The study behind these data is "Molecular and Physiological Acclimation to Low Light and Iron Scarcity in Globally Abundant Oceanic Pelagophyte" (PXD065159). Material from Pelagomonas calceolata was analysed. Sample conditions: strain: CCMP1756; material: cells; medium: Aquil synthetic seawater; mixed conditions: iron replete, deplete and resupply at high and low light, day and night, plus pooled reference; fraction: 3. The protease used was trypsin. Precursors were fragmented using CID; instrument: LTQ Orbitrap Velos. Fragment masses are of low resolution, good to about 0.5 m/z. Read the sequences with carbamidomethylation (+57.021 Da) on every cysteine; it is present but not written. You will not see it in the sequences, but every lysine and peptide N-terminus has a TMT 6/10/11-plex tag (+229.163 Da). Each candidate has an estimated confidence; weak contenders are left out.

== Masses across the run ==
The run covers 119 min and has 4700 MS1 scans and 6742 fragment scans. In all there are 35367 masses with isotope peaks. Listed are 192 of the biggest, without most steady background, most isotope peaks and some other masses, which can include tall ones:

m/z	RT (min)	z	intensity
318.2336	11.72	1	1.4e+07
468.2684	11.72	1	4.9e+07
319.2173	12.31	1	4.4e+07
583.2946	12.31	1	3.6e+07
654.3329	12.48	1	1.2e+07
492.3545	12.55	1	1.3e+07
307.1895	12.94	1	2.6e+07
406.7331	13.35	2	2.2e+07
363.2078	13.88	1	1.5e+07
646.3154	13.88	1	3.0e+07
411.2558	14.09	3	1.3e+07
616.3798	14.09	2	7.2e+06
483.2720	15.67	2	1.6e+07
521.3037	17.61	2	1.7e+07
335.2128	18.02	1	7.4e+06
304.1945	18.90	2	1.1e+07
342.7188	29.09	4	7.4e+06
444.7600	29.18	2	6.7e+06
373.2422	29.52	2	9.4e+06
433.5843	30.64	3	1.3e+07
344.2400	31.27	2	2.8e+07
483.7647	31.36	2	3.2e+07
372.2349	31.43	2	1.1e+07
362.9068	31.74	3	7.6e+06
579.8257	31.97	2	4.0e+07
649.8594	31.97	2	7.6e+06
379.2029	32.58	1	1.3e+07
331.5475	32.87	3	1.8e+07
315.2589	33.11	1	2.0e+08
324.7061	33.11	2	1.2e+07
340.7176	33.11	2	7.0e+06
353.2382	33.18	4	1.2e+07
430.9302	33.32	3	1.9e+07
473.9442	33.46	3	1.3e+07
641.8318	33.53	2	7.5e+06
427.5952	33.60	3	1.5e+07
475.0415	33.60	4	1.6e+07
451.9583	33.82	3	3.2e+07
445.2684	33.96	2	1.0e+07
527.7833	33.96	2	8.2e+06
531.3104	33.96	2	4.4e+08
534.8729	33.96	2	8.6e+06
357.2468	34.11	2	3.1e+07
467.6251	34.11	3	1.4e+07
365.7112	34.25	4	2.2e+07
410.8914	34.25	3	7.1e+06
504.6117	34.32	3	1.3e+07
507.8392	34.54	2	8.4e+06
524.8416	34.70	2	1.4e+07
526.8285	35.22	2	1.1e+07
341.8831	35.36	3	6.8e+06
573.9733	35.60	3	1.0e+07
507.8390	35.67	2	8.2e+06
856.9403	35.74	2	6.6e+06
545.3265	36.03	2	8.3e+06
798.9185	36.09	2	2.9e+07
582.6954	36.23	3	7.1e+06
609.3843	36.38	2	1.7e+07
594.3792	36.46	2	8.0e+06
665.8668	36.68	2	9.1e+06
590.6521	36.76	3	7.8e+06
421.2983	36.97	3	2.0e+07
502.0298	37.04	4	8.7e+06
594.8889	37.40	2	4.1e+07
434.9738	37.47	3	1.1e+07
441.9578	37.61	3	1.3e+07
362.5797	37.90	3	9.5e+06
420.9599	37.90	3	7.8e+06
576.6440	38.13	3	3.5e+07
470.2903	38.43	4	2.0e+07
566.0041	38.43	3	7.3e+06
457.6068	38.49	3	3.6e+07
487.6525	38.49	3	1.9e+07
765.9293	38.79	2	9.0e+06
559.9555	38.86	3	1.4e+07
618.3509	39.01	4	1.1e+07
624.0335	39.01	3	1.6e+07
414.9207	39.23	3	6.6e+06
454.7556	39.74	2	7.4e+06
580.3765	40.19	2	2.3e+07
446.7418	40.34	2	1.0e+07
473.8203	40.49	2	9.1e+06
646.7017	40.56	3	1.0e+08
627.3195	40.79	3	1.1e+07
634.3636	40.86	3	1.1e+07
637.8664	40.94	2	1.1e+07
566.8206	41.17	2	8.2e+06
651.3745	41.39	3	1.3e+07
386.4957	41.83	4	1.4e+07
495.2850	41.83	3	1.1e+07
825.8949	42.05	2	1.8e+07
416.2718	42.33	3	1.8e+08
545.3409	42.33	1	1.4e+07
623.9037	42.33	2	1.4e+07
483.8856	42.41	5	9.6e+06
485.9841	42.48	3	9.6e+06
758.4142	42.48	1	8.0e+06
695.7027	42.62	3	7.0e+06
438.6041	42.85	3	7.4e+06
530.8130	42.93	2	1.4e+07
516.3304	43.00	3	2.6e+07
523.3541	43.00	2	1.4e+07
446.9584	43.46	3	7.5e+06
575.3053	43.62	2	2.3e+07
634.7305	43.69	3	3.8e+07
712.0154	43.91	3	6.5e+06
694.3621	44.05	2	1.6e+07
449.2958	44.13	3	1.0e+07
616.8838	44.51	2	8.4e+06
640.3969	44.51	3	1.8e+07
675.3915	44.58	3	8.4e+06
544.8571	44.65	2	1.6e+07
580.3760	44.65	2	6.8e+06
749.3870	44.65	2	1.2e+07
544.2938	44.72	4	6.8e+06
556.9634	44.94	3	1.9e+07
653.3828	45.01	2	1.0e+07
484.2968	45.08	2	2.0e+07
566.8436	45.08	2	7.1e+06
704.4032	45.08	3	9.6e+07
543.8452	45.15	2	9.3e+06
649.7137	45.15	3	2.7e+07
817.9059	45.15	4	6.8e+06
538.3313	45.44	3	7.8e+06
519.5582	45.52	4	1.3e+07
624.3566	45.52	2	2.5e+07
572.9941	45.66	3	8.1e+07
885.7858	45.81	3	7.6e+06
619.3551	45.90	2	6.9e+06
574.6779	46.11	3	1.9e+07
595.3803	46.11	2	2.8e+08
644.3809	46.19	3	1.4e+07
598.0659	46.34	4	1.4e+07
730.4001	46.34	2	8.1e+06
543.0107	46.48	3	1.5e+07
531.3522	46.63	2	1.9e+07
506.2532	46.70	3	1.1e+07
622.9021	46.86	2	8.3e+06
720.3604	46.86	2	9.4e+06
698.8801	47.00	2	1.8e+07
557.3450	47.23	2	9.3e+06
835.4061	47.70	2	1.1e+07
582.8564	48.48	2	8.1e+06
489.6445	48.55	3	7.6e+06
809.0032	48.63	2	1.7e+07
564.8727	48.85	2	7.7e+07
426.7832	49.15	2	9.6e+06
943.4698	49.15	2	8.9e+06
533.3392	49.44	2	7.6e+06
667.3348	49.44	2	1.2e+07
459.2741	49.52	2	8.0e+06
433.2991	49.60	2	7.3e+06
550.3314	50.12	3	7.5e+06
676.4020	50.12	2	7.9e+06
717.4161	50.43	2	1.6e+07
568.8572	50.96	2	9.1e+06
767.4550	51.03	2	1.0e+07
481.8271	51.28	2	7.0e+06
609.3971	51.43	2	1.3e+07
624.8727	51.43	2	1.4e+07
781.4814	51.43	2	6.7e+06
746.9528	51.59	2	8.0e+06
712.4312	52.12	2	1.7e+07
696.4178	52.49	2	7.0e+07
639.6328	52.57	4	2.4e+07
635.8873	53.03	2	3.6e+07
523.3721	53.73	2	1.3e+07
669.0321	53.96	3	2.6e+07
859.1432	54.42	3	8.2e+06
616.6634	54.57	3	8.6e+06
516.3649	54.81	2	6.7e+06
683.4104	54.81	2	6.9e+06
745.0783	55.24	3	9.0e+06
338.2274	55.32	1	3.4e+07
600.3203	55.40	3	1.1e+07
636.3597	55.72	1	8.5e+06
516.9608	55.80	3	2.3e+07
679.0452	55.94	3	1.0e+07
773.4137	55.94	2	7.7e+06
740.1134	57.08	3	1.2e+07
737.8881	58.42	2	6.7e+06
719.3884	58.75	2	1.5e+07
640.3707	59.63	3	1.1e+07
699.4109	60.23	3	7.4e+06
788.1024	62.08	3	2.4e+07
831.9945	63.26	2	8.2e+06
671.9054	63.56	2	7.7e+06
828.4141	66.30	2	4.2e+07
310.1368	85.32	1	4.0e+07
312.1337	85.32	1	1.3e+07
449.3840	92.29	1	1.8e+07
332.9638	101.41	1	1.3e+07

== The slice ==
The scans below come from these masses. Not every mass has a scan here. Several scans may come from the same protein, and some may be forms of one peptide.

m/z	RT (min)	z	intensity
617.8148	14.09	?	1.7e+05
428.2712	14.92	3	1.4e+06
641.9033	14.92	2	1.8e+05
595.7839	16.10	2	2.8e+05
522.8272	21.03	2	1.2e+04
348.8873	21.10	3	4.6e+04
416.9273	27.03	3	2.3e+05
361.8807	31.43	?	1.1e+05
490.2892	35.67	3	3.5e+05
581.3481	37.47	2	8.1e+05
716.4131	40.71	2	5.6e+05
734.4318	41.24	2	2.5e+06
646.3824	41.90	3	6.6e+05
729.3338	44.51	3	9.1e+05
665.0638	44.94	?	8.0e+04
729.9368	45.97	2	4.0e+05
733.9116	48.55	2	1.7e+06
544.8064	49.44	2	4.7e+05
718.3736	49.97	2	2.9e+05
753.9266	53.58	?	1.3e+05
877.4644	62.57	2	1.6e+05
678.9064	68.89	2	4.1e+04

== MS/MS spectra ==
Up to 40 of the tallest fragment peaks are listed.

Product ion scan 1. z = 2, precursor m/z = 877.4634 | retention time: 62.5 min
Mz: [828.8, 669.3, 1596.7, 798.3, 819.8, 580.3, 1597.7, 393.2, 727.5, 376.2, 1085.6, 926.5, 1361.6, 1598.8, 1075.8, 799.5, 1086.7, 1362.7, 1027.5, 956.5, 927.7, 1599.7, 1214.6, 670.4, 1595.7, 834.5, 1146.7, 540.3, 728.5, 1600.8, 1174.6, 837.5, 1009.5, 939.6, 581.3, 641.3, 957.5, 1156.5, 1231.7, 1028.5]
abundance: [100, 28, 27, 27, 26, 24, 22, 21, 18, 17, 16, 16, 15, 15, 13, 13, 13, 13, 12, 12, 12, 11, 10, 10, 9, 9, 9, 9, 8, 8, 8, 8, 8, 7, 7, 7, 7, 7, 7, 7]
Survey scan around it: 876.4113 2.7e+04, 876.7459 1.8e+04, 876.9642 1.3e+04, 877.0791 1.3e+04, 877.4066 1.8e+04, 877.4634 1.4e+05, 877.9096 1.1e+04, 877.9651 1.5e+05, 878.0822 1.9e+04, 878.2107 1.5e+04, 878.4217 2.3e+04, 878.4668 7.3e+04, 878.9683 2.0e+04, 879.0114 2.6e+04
Best hit: YFEEQTFGFK (99%)
From: Rubredoxin-like domain-containing protein (PCAL00307_LOCUS21160, A0A7S4EDQ4)
Matched peaks:
y1	376.2
y3	580.3
y4	727.5
y5	828.8
y6	956.5
y7	1085.6
y8	1214.6
b1	393.2
b2	540.3
b3	669.3
b4	798.3
b5	926.5
b6	1027.5
b7	1174.6
b8	1231.7
y6-NH3	939.6
b6-H2O	1009.5
b7-H2O	1156.5
a3	641.3
y9 or b9-NH3	1361.6
y3 isotope	581.3
b3 isotope	670.4
y4 isotope	728.5
b4 isotope	799.5
y6 isotope	957.5
b6 isotope	1028.5
y7 isotope	1086.7

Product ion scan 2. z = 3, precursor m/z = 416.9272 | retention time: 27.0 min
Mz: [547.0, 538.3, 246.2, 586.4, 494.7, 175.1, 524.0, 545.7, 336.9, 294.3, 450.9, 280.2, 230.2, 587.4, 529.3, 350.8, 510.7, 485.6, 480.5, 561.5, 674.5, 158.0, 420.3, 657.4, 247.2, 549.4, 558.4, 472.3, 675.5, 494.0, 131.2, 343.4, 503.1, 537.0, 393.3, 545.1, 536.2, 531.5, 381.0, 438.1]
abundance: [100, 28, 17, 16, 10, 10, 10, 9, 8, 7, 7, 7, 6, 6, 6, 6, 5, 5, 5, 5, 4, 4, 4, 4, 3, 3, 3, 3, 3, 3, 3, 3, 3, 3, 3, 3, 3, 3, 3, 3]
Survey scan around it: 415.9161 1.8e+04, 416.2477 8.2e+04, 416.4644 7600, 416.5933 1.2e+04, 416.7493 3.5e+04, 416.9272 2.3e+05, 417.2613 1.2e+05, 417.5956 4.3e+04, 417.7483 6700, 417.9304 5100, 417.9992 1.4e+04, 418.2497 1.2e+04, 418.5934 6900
Best hit: KIEASSR (85%)
From: Uncharacterized protein (PECAL_1P20740, A0A8J2SDG9)
Matched peaks:
y1	175.1
y4	420.3
b4++	450.9
b5++	494.7

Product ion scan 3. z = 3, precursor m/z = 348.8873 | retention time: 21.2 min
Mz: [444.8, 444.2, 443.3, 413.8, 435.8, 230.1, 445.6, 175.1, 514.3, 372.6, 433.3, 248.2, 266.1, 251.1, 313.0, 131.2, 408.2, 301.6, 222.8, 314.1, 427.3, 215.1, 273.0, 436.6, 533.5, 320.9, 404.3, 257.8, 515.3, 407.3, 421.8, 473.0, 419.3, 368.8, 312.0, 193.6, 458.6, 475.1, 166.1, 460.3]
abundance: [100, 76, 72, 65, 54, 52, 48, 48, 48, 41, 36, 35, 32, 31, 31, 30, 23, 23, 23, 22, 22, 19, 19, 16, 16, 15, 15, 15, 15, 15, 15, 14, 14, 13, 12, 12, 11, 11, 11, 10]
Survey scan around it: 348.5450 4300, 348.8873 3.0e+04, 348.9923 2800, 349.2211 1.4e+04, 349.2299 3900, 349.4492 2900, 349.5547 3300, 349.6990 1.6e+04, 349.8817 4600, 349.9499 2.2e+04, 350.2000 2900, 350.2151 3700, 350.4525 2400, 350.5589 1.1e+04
Best hit: AAAASLRR (99%)
From: Uncharacterized protein (PECAL_4P01630, A0A8J2WYT5)
Matched peaks:
y1	175.1
y3	444.2
y4++	266.1
b3	443.3
b4	514.3
b7++	435.8
y5++ or b5++	301.6
b4 isotope	515.3

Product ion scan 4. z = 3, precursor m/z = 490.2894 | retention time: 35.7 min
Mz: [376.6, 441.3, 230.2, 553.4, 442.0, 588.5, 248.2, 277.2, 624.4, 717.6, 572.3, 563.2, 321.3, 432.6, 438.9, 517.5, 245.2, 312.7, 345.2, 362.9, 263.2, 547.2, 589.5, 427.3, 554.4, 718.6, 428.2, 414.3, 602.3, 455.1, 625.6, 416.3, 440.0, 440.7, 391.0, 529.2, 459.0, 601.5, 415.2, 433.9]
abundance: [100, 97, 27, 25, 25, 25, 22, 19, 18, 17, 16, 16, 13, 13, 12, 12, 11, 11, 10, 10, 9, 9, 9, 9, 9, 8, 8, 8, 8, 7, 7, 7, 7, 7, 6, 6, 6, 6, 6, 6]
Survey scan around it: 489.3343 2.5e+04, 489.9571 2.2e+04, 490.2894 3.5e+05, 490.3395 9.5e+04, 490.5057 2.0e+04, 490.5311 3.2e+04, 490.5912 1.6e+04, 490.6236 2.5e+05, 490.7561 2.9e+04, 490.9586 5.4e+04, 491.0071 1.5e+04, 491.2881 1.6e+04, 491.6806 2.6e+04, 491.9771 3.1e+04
Best hit: DAHAQEVLK (99%)
From: Uncharacterized protein (PECAL_1P20740, A0A8J2SDG9)
Matched peaks:
y3	588.5
y4	717.6
y6++	459.0
y8++	563.2
b1	345.2
b2	416.3
b3	553.4
b3++	277.2
b4	624.4
b4++	312.7
b5++	376.6
b6++	441.3
b8++	547.2
y5-H2O++	414.3
b3 isotope	554.4
y3 isotope	589.5
y4 isotope	718.6

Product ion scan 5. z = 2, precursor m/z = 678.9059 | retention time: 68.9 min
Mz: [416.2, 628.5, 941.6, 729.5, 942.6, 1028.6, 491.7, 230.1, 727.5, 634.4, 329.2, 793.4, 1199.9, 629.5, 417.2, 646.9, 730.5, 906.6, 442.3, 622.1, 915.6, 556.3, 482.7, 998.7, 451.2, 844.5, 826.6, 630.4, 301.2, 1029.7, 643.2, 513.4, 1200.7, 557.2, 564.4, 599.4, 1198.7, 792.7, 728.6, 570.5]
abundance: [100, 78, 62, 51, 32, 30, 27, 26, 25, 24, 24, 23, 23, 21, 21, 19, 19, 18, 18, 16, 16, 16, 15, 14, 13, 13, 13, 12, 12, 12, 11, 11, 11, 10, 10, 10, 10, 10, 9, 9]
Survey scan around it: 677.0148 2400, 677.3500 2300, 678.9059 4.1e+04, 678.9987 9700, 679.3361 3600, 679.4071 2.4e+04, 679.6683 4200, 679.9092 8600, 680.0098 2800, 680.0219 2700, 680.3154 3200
Best hit: VLADVVDGLAR (99%)
From: Protein kinase domain-containing protein (PCAL00307_LOCUS8377, A0A7S4E6R8)
Matched peaks:
y4	416.2
y6	630.4
y7	729.5
y8	844.5
y9	915.6
y10	1028.6
b1	329.2
b2	442.3
b3	513.4
b4	628.5
b5	727.5
b6	826.6
b7	941.6
b8	998.7
a1	301.2
y4 isotope	417.2
b4 isotope	629.5
b5 isotope	728.6
y7 isotope	730.5
b7 isotope	942.6
y10 isotope	1029.7

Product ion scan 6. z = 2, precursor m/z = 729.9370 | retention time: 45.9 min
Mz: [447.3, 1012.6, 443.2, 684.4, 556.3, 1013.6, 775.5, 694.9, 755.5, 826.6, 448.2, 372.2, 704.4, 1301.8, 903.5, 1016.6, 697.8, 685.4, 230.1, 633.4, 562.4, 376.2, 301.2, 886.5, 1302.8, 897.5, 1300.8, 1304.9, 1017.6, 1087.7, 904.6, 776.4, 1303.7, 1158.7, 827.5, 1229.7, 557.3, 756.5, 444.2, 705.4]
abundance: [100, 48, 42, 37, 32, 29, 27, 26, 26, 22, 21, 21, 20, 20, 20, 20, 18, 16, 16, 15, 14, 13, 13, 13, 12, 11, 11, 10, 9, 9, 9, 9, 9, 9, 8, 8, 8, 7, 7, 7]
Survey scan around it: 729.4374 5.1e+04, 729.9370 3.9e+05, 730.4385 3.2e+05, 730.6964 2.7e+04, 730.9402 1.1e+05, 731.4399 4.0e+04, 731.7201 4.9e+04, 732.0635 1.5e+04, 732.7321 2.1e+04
Best hit: AAALQAAADAK (99%)
From: 50S ribosomal protein L19, chloroplastic (PCAL00307_LOCUS18931, A0A7S4A4M1)
Matched peaks:
y1	376.2
y2	447.3
y3	562.4
y4	633.4
y5	704.4
y6	775.5
y7	903.5
y8	1016.6
y9	1087.7
y10	1158.7
b1	301.2
b2	372.2
b3	443.2
b4	556.3
b5	684.4
b6	755.5
b7	826.6
b8	897.5
b9	1012.6
y7-NH3	886.5
b3 isotope	444.2
y2 isotope	448.2
b4 isotope	557.3
b5 isotope	685.4
y5 isotope	705.4
b6 isotope	756.5
y6 isotope	776.4
b7 isotope	827.5
y7 isotope	904.6
b9 isotope	1013.6
y8 isotope	1017.6

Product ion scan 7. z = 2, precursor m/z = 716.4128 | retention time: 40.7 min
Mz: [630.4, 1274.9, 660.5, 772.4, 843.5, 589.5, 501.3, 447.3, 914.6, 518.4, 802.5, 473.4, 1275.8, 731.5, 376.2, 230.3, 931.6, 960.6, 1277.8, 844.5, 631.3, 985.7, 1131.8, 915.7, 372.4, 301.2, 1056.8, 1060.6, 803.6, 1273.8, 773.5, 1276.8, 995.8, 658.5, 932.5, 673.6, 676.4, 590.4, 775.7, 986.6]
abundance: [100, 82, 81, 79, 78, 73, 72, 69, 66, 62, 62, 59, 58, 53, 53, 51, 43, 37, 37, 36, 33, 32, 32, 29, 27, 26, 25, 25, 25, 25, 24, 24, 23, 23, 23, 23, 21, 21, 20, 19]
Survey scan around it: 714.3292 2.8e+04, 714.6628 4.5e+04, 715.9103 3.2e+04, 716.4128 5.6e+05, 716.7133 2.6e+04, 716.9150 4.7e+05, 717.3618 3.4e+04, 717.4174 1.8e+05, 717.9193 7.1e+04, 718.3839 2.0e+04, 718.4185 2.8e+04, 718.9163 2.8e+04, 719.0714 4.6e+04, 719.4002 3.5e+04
Best hit: AAEEAAAAAAK (99%)
From: 50S ribosomal protein L19, chloroplastic (PCAL00307_LOCUS18931, A0A7S4A4M1)
Matched peaks:
y1	376.2
y2	447.3
y3	518.4
y4	589.5
y5	660.5
y6	731.5
y7	802.5
y8	931.6
y9	1060.6
y10	1131.8
b1	301.2
b2	372.4
b3	501.3
b4	630.4
b6	772.4
b7	843.5
b8	914.6
b9	985.7
b10	1056.8
a3	473.4
y4 isotope	590.4
b4 isotope	631.3
b6 isotope	773.5
y7 isotope	803.6
b7 isotope	844.5
b8 isotope	915.7
y8 isotope	932.5
b9 isotope	986.6

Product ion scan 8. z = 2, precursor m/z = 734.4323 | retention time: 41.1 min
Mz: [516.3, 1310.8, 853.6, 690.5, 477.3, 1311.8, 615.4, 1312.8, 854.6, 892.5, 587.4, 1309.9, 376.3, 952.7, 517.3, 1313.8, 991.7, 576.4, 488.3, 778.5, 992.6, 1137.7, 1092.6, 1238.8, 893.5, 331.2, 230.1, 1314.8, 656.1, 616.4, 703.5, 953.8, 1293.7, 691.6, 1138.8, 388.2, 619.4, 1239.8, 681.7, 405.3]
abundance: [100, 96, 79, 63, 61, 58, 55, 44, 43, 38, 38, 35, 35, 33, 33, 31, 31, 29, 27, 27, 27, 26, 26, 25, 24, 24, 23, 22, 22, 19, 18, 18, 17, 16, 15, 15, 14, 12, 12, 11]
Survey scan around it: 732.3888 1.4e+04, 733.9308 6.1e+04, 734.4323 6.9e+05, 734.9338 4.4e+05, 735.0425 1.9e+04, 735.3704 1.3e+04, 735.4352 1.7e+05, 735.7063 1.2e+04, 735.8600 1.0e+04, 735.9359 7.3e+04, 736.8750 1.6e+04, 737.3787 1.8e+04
Best hit: TGQVYNVTK (99%)
From: 60S ribosomal protein L21 (PCAL00307_LOCUS3491, A0A6U1KHN8)
Matched peaks:
y1	376.3
y2	477.3
y3	576.4
y4	690.5
y5	853.6
y6	952.7
y8	1137.7
b1	331.2
b2	388.2
b3	516.3
b4	615.4
b5	778.5
b6	892.5
b7	991.7
b8	1092.6
a3	488.3
b3 isotope	517.3
b4 isotope	616.4
y4 isotope	691.6
y5 isotope	854.6
b6 isotope	893.5
y6 isotope	953.8
y8 isotope	1138.8

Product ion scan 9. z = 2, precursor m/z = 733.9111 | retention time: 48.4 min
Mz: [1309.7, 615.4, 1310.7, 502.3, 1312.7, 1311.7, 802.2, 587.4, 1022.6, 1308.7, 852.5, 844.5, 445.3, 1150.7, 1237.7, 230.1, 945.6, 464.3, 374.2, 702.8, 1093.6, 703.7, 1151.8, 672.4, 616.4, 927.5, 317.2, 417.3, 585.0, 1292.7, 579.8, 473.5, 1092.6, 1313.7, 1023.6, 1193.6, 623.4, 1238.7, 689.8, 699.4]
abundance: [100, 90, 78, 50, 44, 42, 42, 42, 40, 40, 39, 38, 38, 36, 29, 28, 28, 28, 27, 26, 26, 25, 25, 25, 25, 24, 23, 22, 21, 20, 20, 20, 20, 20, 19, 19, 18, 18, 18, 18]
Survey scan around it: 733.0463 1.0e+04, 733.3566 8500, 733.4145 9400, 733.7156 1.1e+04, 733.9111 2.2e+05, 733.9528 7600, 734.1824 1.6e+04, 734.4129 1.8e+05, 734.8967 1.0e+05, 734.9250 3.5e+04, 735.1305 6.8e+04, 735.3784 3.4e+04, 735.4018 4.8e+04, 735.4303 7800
Best hit: SGAGLTQTFTVR (99%)
From: 50S ribosomal protein L19, chloroplastic (PCAL00307_LOCUS18931, A0A7S4A4M1)
Matched peaks:
y5	623.4
y7	852.5
y9	1022.6
y10	1093.6
y11	1150.7
b1	317.2
b2	374.2
b3	445.3
b4	502.3
b5	615.4
b7	844.5
b8	945.6
b9	1092.6
b10	1193.6
b11	1292.7
b8-H2O	927.5
a3	417.3
a5	587.4
b5 isotope	616.4
y9 isotope	1023.6
y11 isotope	1151.8

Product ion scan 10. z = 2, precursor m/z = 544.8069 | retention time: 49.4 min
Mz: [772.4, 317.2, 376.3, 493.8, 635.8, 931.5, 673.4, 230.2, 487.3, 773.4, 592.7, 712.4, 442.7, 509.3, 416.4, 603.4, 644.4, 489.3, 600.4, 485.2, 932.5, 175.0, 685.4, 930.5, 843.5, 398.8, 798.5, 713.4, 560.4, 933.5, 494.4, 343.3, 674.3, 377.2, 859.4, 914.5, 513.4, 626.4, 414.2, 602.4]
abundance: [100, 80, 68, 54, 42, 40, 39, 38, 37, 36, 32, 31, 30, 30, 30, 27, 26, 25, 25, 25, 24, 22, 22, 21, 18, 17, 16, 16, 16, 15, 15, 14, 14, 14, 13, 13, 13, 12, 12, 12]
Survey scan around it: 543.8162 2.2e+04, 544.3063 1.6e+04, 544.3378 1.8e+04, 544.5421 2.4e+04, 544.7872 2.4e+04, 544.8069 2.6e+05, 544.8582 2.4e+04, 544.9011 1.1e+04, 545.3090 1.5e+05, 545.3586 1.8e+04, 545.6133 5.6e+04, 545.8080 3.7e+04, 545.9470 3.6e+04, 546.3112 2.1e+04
Best hit: WALGDAAR (90%)
From: Uncharacterized protein (PECAL_1P00950, A0A8J2WW41)
Matched peaks:
y1	175.0
y3	317.2
y5	489.3
y6	602.4
y7	673.4
b1	416.4
b2	487.3
b3	600.4
b5	772.4
b6	843.5
b7	914.5
y4-H2O	414.2
y7 isotope	674.3
b5 isotope	773.4

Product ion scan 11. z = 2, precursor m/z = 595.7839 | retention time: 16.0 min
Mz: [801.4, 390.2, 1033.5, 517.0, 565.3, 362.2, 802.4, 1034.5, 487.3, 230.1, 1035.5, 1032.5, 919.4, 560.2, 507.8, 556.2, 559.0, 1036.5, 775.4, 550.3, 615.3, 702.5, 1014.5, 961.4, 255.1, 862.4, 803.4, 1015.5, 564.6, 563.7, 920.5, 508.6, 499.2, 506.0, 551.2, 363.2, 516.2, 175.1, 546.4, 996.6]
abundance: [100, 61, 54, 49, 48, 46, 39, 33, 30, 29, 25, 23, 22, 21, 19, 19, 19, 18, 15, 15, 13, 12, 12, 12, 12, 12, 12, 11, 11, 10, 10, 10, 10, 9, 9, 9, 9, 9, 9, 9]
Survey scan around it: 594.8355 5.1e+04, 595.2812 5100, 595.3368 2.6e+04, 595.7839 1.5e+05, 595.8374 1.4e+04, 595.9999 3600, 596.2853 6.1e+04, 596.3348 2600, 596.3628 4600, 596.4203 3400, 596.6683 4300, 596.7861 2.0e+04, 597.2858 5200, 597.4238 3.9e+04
Best hit: CPQCSGPR (99%)
From: Rubredoxin-like domain-containing protein (PCAL00307_LOCUS21160, A0A7S4EDQ4)
Matched peaks:
y1	175.1
y7	801.4
b1	390.2
b2	487.3
b3	615.3
b4	775.4
b5	862.4
b6	919.4
y2-NH3	255.1
a1	362.2
y7 isotope	802.4
b6 isotope	920.5

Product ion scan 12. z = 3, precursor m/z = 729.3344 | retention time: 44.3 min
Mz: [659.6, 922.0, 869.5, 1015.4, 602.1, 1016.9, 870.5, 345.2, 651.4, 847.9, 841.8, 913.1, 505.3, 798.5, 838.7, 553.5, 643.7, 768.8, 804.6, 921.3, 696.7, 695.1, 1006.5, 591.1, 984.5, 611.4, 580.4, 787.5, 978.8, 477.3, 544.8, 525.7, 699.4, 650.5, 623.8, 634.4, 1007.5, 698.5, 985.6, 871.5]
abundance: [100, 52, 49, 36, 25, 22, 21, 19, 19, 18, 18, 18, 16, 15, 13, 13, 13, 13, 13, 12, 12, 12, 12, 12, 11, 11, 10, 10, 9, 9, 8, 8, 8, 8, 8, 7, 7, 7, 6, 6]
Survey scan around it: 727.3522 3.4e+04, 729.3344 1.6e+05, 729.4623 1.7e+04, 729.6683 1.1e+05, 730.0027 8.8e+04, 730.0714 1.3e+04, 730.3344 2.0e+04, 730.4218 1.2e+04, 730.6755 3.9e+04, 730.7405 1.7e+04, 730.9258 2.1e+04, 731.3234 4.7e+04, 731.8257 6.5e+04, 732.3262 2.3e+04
Best hit: DCPNAGSRDDAFASFGGGR (99%)
From: CCHC-type domain-containing protein (PECAL_1P31440, A0A8J2WUY9)
Matched peaks:
y6	580.4
y7	651.4
y8	798.5
y9	869.5
y10	984.5
y17++	841.8
b1	345.2
b2	505.3
b5	787.5
b9++	602.1
b10++	659.6
b11++	695.1
b12++	768.8
b18++	1006.5
y7-NH3	634.4
b4-H2O	698.5
b4-NH3	699.4
b10-H2O++	650.5
a2	477.3
b15++ or y18++	921.3
y9 isotope	870.5
y10 isotope	985.6

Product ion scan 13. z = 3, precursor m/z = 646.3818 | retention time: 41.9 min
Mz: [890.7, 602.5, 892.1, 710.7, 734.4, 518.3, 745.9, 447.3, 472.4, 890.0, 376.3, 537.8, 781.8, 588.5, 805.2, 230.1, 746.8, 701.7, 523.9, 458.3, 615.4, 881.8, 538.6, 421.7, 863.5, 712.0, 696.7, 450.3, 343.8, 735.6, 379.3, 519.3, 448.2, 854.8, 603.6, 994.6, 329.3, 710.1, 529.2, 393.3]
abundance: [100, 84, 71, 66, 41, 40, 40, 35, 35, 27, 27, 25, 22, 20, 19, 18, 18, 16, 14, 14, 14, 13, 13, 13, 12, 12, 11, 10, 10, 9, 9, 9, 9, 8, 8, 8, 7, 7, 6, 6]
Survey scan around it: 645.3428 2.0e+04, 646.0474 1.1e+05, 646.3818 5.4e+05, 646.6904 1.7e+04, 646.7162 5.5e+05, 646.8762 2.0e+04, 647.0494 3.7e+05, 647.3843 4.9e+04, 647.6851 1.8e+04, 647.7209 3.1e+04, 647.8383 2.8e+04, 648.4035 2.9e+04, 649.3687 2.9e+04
Best hit: VKVGTMESEAAK (99%)
From: CCHC-type domain-containing protein (PECAL_1P31440, A0A8J2WUY9)
Matched peaks:
y1	376.3
y2	447.3
y3	518.3
y5	734.4
y6	863.5
y7	994.6
y11++	805.2
b1	329.3
b2++	343.8
b3++	393.3
b4++	421.7
b5++	472.4
b6++	537.8
b7++	602.5
b9++	710.7
b10++	745.9
b11++	781.8
y2 isotope	448.2
y3 isotope	519.3
y5 isotope	735.6

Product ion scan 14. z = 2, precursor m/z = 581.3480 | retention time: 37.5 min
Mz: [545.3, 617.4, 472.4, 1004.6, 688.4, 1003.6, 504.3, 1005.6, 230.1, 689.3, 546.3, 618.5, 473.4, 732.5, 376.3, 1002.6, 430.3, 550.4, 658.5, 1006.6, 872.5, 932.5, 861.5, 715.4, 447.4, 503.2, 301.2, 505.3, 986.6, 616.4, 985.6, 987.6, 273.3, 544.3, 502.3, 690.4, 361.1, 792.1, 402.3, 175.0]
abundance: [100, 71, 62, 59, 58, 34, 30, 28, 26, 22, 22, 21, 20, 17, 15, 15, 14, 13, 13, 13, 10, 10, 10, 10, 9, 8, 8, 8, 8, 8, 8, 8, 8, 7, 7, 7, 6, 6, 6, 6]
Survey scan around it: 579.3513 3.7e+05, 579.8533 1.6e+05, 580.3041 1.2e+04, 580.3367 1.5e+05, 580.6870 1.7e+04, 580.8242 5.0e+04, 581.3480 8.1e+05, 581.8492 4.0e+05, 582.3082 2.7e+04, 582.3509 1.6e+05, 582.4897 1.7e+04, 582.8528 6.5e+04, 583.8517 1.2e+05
Best hit: AEDIGAK (99%)
From: Ankyrin repeat domain-containing protein (PECAL_3P12920, A0A8J2WJP0)
Matched peaks:
y1	376.3
y2	447.4
y3	504.3
y4	617.4
y5	732.5
y6	861.5
b1	301.2
b2	430.3
b3	545.3
b4	658.5
b5	715.4
a1	273.3
a2	402.3
y3 isotope	505.3
b3 isotope	546.3
y4 isotope	618.5

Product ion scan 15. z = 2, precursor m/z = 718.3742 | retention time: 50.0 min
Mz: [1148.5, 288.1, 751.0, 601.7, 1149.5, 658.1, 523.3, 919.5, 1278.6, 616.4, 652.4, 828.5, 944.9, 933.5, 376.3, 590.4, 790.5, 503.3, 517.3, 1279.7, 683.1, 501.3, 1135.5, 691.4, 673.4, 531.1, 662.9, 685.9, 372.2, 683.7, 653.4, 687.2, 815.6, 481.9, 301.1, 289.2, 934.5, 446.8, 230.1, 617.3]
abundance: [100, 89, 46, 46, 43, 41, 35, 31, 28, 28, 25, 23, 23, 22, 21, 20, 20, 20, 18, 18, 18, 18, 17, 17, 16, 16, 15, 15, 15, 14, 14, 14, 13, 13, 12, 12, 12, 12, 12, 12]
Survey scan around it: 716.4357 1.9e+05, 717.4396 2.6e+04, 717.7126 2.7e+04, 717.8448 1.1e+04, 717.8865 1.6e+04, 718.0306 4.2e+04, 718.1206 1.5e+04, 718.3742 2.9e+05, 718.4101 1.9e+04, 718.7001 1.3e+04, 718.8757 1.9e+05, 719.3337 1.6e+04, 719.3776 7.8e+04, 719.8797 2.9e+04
Best hit: AAMSTVENDLR (99%)
From: Uncharacterized protein (PECAL_1P23280, A0A8J2SGS3)
Matched peaks:
y2	288.1
y4	517.3
y8	933.5
y10	1135.5
b1	301.1
b2	372.2
b3	503.3
b4	590.4
b5	691.4
b6	790.5
b7	919.5
b9	1148.5
y7-H2O	828.5
b5-H2O	673.4
y8 isotope	934.5
b9 isotope	1149.5

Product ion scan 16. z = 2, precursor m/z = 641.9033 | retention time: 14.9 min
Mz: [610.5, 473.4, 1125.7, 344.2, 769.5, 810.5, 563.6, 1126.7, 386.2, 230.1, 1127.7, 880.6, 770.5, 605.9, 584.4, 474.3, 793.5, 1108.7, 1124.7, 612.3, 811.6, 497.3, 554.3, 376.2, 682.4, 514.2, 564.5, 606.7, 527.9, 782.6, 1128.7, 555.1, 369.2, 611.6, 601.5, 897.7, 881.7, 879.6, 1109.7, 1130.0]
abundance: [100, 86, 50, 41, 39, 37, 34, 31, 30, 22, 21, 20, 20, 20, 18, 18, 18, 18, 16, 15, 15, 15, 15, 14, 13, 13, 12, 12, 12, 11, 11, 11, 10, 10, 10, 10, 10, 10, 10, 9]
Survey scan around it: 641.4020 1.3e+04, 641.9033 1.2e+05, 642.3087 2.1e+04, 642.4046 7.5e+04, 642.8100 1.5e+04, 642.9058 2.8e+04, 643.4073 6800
Best hit: RQPAQPK (99%)
From: 60S ribosomal protein L21 (PCAL00307_LOCUS3491, A0A6U1KHN8)
Matched peaks:
y1	376.2
y2	473.4
y3	601.5
y5	769.5
y6	897.7
b1	386.2
b2	514.2
b4	682.4
b5	810.5
y3-NH3	584.4
y6-NH3	880.6
b2-NH3	497.3
b5-NH3	793.5
a6 or y6-H2O	879.6
y2 isotope	474.3
y5 isotope	770.5
b5 isotope	811.6
y6-NH3 isotope	881.7

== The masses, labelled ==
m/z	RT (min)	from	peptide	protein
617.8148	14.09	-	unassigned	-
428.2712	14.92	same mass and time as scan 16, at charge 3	RQPAQPK	60S ribosomal protein L21 (A0A6U1KHN8)
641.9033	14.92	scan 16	RQPAQPK	60S ribosomal protein L21 (A0A6U1KHN8)
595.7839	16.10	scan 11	CPQCSGPR	Rubredoxin-like domain-containing protein (A0A7S4EDQ4)
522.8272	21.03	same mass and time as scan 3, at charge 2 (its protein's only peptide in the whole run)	AAAASLRR	Uncharacterized protein (A0A8J2WYT5) (rests on one peptide)
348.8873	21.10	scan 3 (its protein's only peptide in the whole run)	AAAASLRR	Uncharacterized protein (A0A8J2WYT5) (rests on one peptide)
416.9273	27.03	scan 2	KIEASSR	Uncharacterized protein (A0A8J2SDG9)
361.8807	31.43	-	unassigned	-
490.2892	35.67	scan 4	DAHAQEVLK	Uncharacterized protein (A0A8J2SDG9)
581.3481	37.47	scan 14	AEDIGAK	Ankyrin repeat domain-containing protein (A0A8J2WJP0)
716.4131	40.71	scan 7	AAEEAAAAAAK	50S ribosomal protein L19, chloroplastic (A0A7S4A4M1)
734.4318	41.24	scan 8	TGQVYNVTK	60S ribosomal protein L21 (A0A6U1KHN8)
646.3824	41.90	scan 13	VKVGTMESEAAK	CCHC-type domain-containing protein (A0A8J2WUY9)
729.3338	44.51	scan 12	DCPNAGSRDDAFASFGGGR	CCHC-type domain-containing protein (A0A8J2WUY9)
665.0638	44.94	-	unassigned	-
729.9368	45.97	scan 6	AAALQAAADAK	50S ribosomal protein L19, chloroplastic (A0A7S4A4M1)
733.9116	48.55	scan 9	SGAGLTQTFTVR	50S ribosomal protein L19, chloroplastic (A0A7S4A4M1)
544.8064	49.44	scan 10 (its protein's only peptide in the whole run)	WALGDAAR	Uncharacterized protein (A0A8J2WW41) (rests on one peptide)
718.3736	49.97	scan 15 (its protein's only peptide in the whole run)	AAMSTVENDLR	Uncharacterized protein (A0A8J2SGS3) (rests on one peptide)
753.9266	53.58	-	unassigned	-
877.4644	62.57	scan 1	YFEEQTFGFK	Rubredoxin-like domain-containing protein (A0A7S4EDQ4)
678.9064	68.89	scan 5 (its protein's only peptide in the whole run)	VLADVVDGLAR	Protein kinase domain-containing protein (A0A7S4E6R8) (rests on one peptide)

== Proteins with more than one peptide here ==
- Scans 1 and 11: 2 peptides of Rubredoxin-like domain-containing protein (PCAL00307_LOCUS21160, A0A7S4EDQ4). These scans cover residues 67-84 of its 129 residues.
- Scans 2 and 4: 2 peptides of Uncharacterized protein (PECAL_1P20740, A0A8J2SDG9). These scans cover residues 40-46 and 145-153 of its 249 residues.
- Scans 6, 7 and 9: 3 peptides of 50S ribosomal protein L19, chloroplastic (PCAL00307_LOCUS18931, A0A7S4A4M1). These scans cover residues 130-141 and 211-232 of its 250 residues.
- Scans 8 and 16: 2 peptides of 60S ribosomal protein L21 (PCAL00307_LOCUS3491, A0A6U1KHN8). These scans cover residues 61-69 and 130-136 of its 159 residues.
- Scans 12 and 13: 2 peptides of CCHC-type domain-containing protein (PECAL_1P31440, A0A8J2WUY9). These scans cover residues 154-165 and 258-276 of its 341 residues.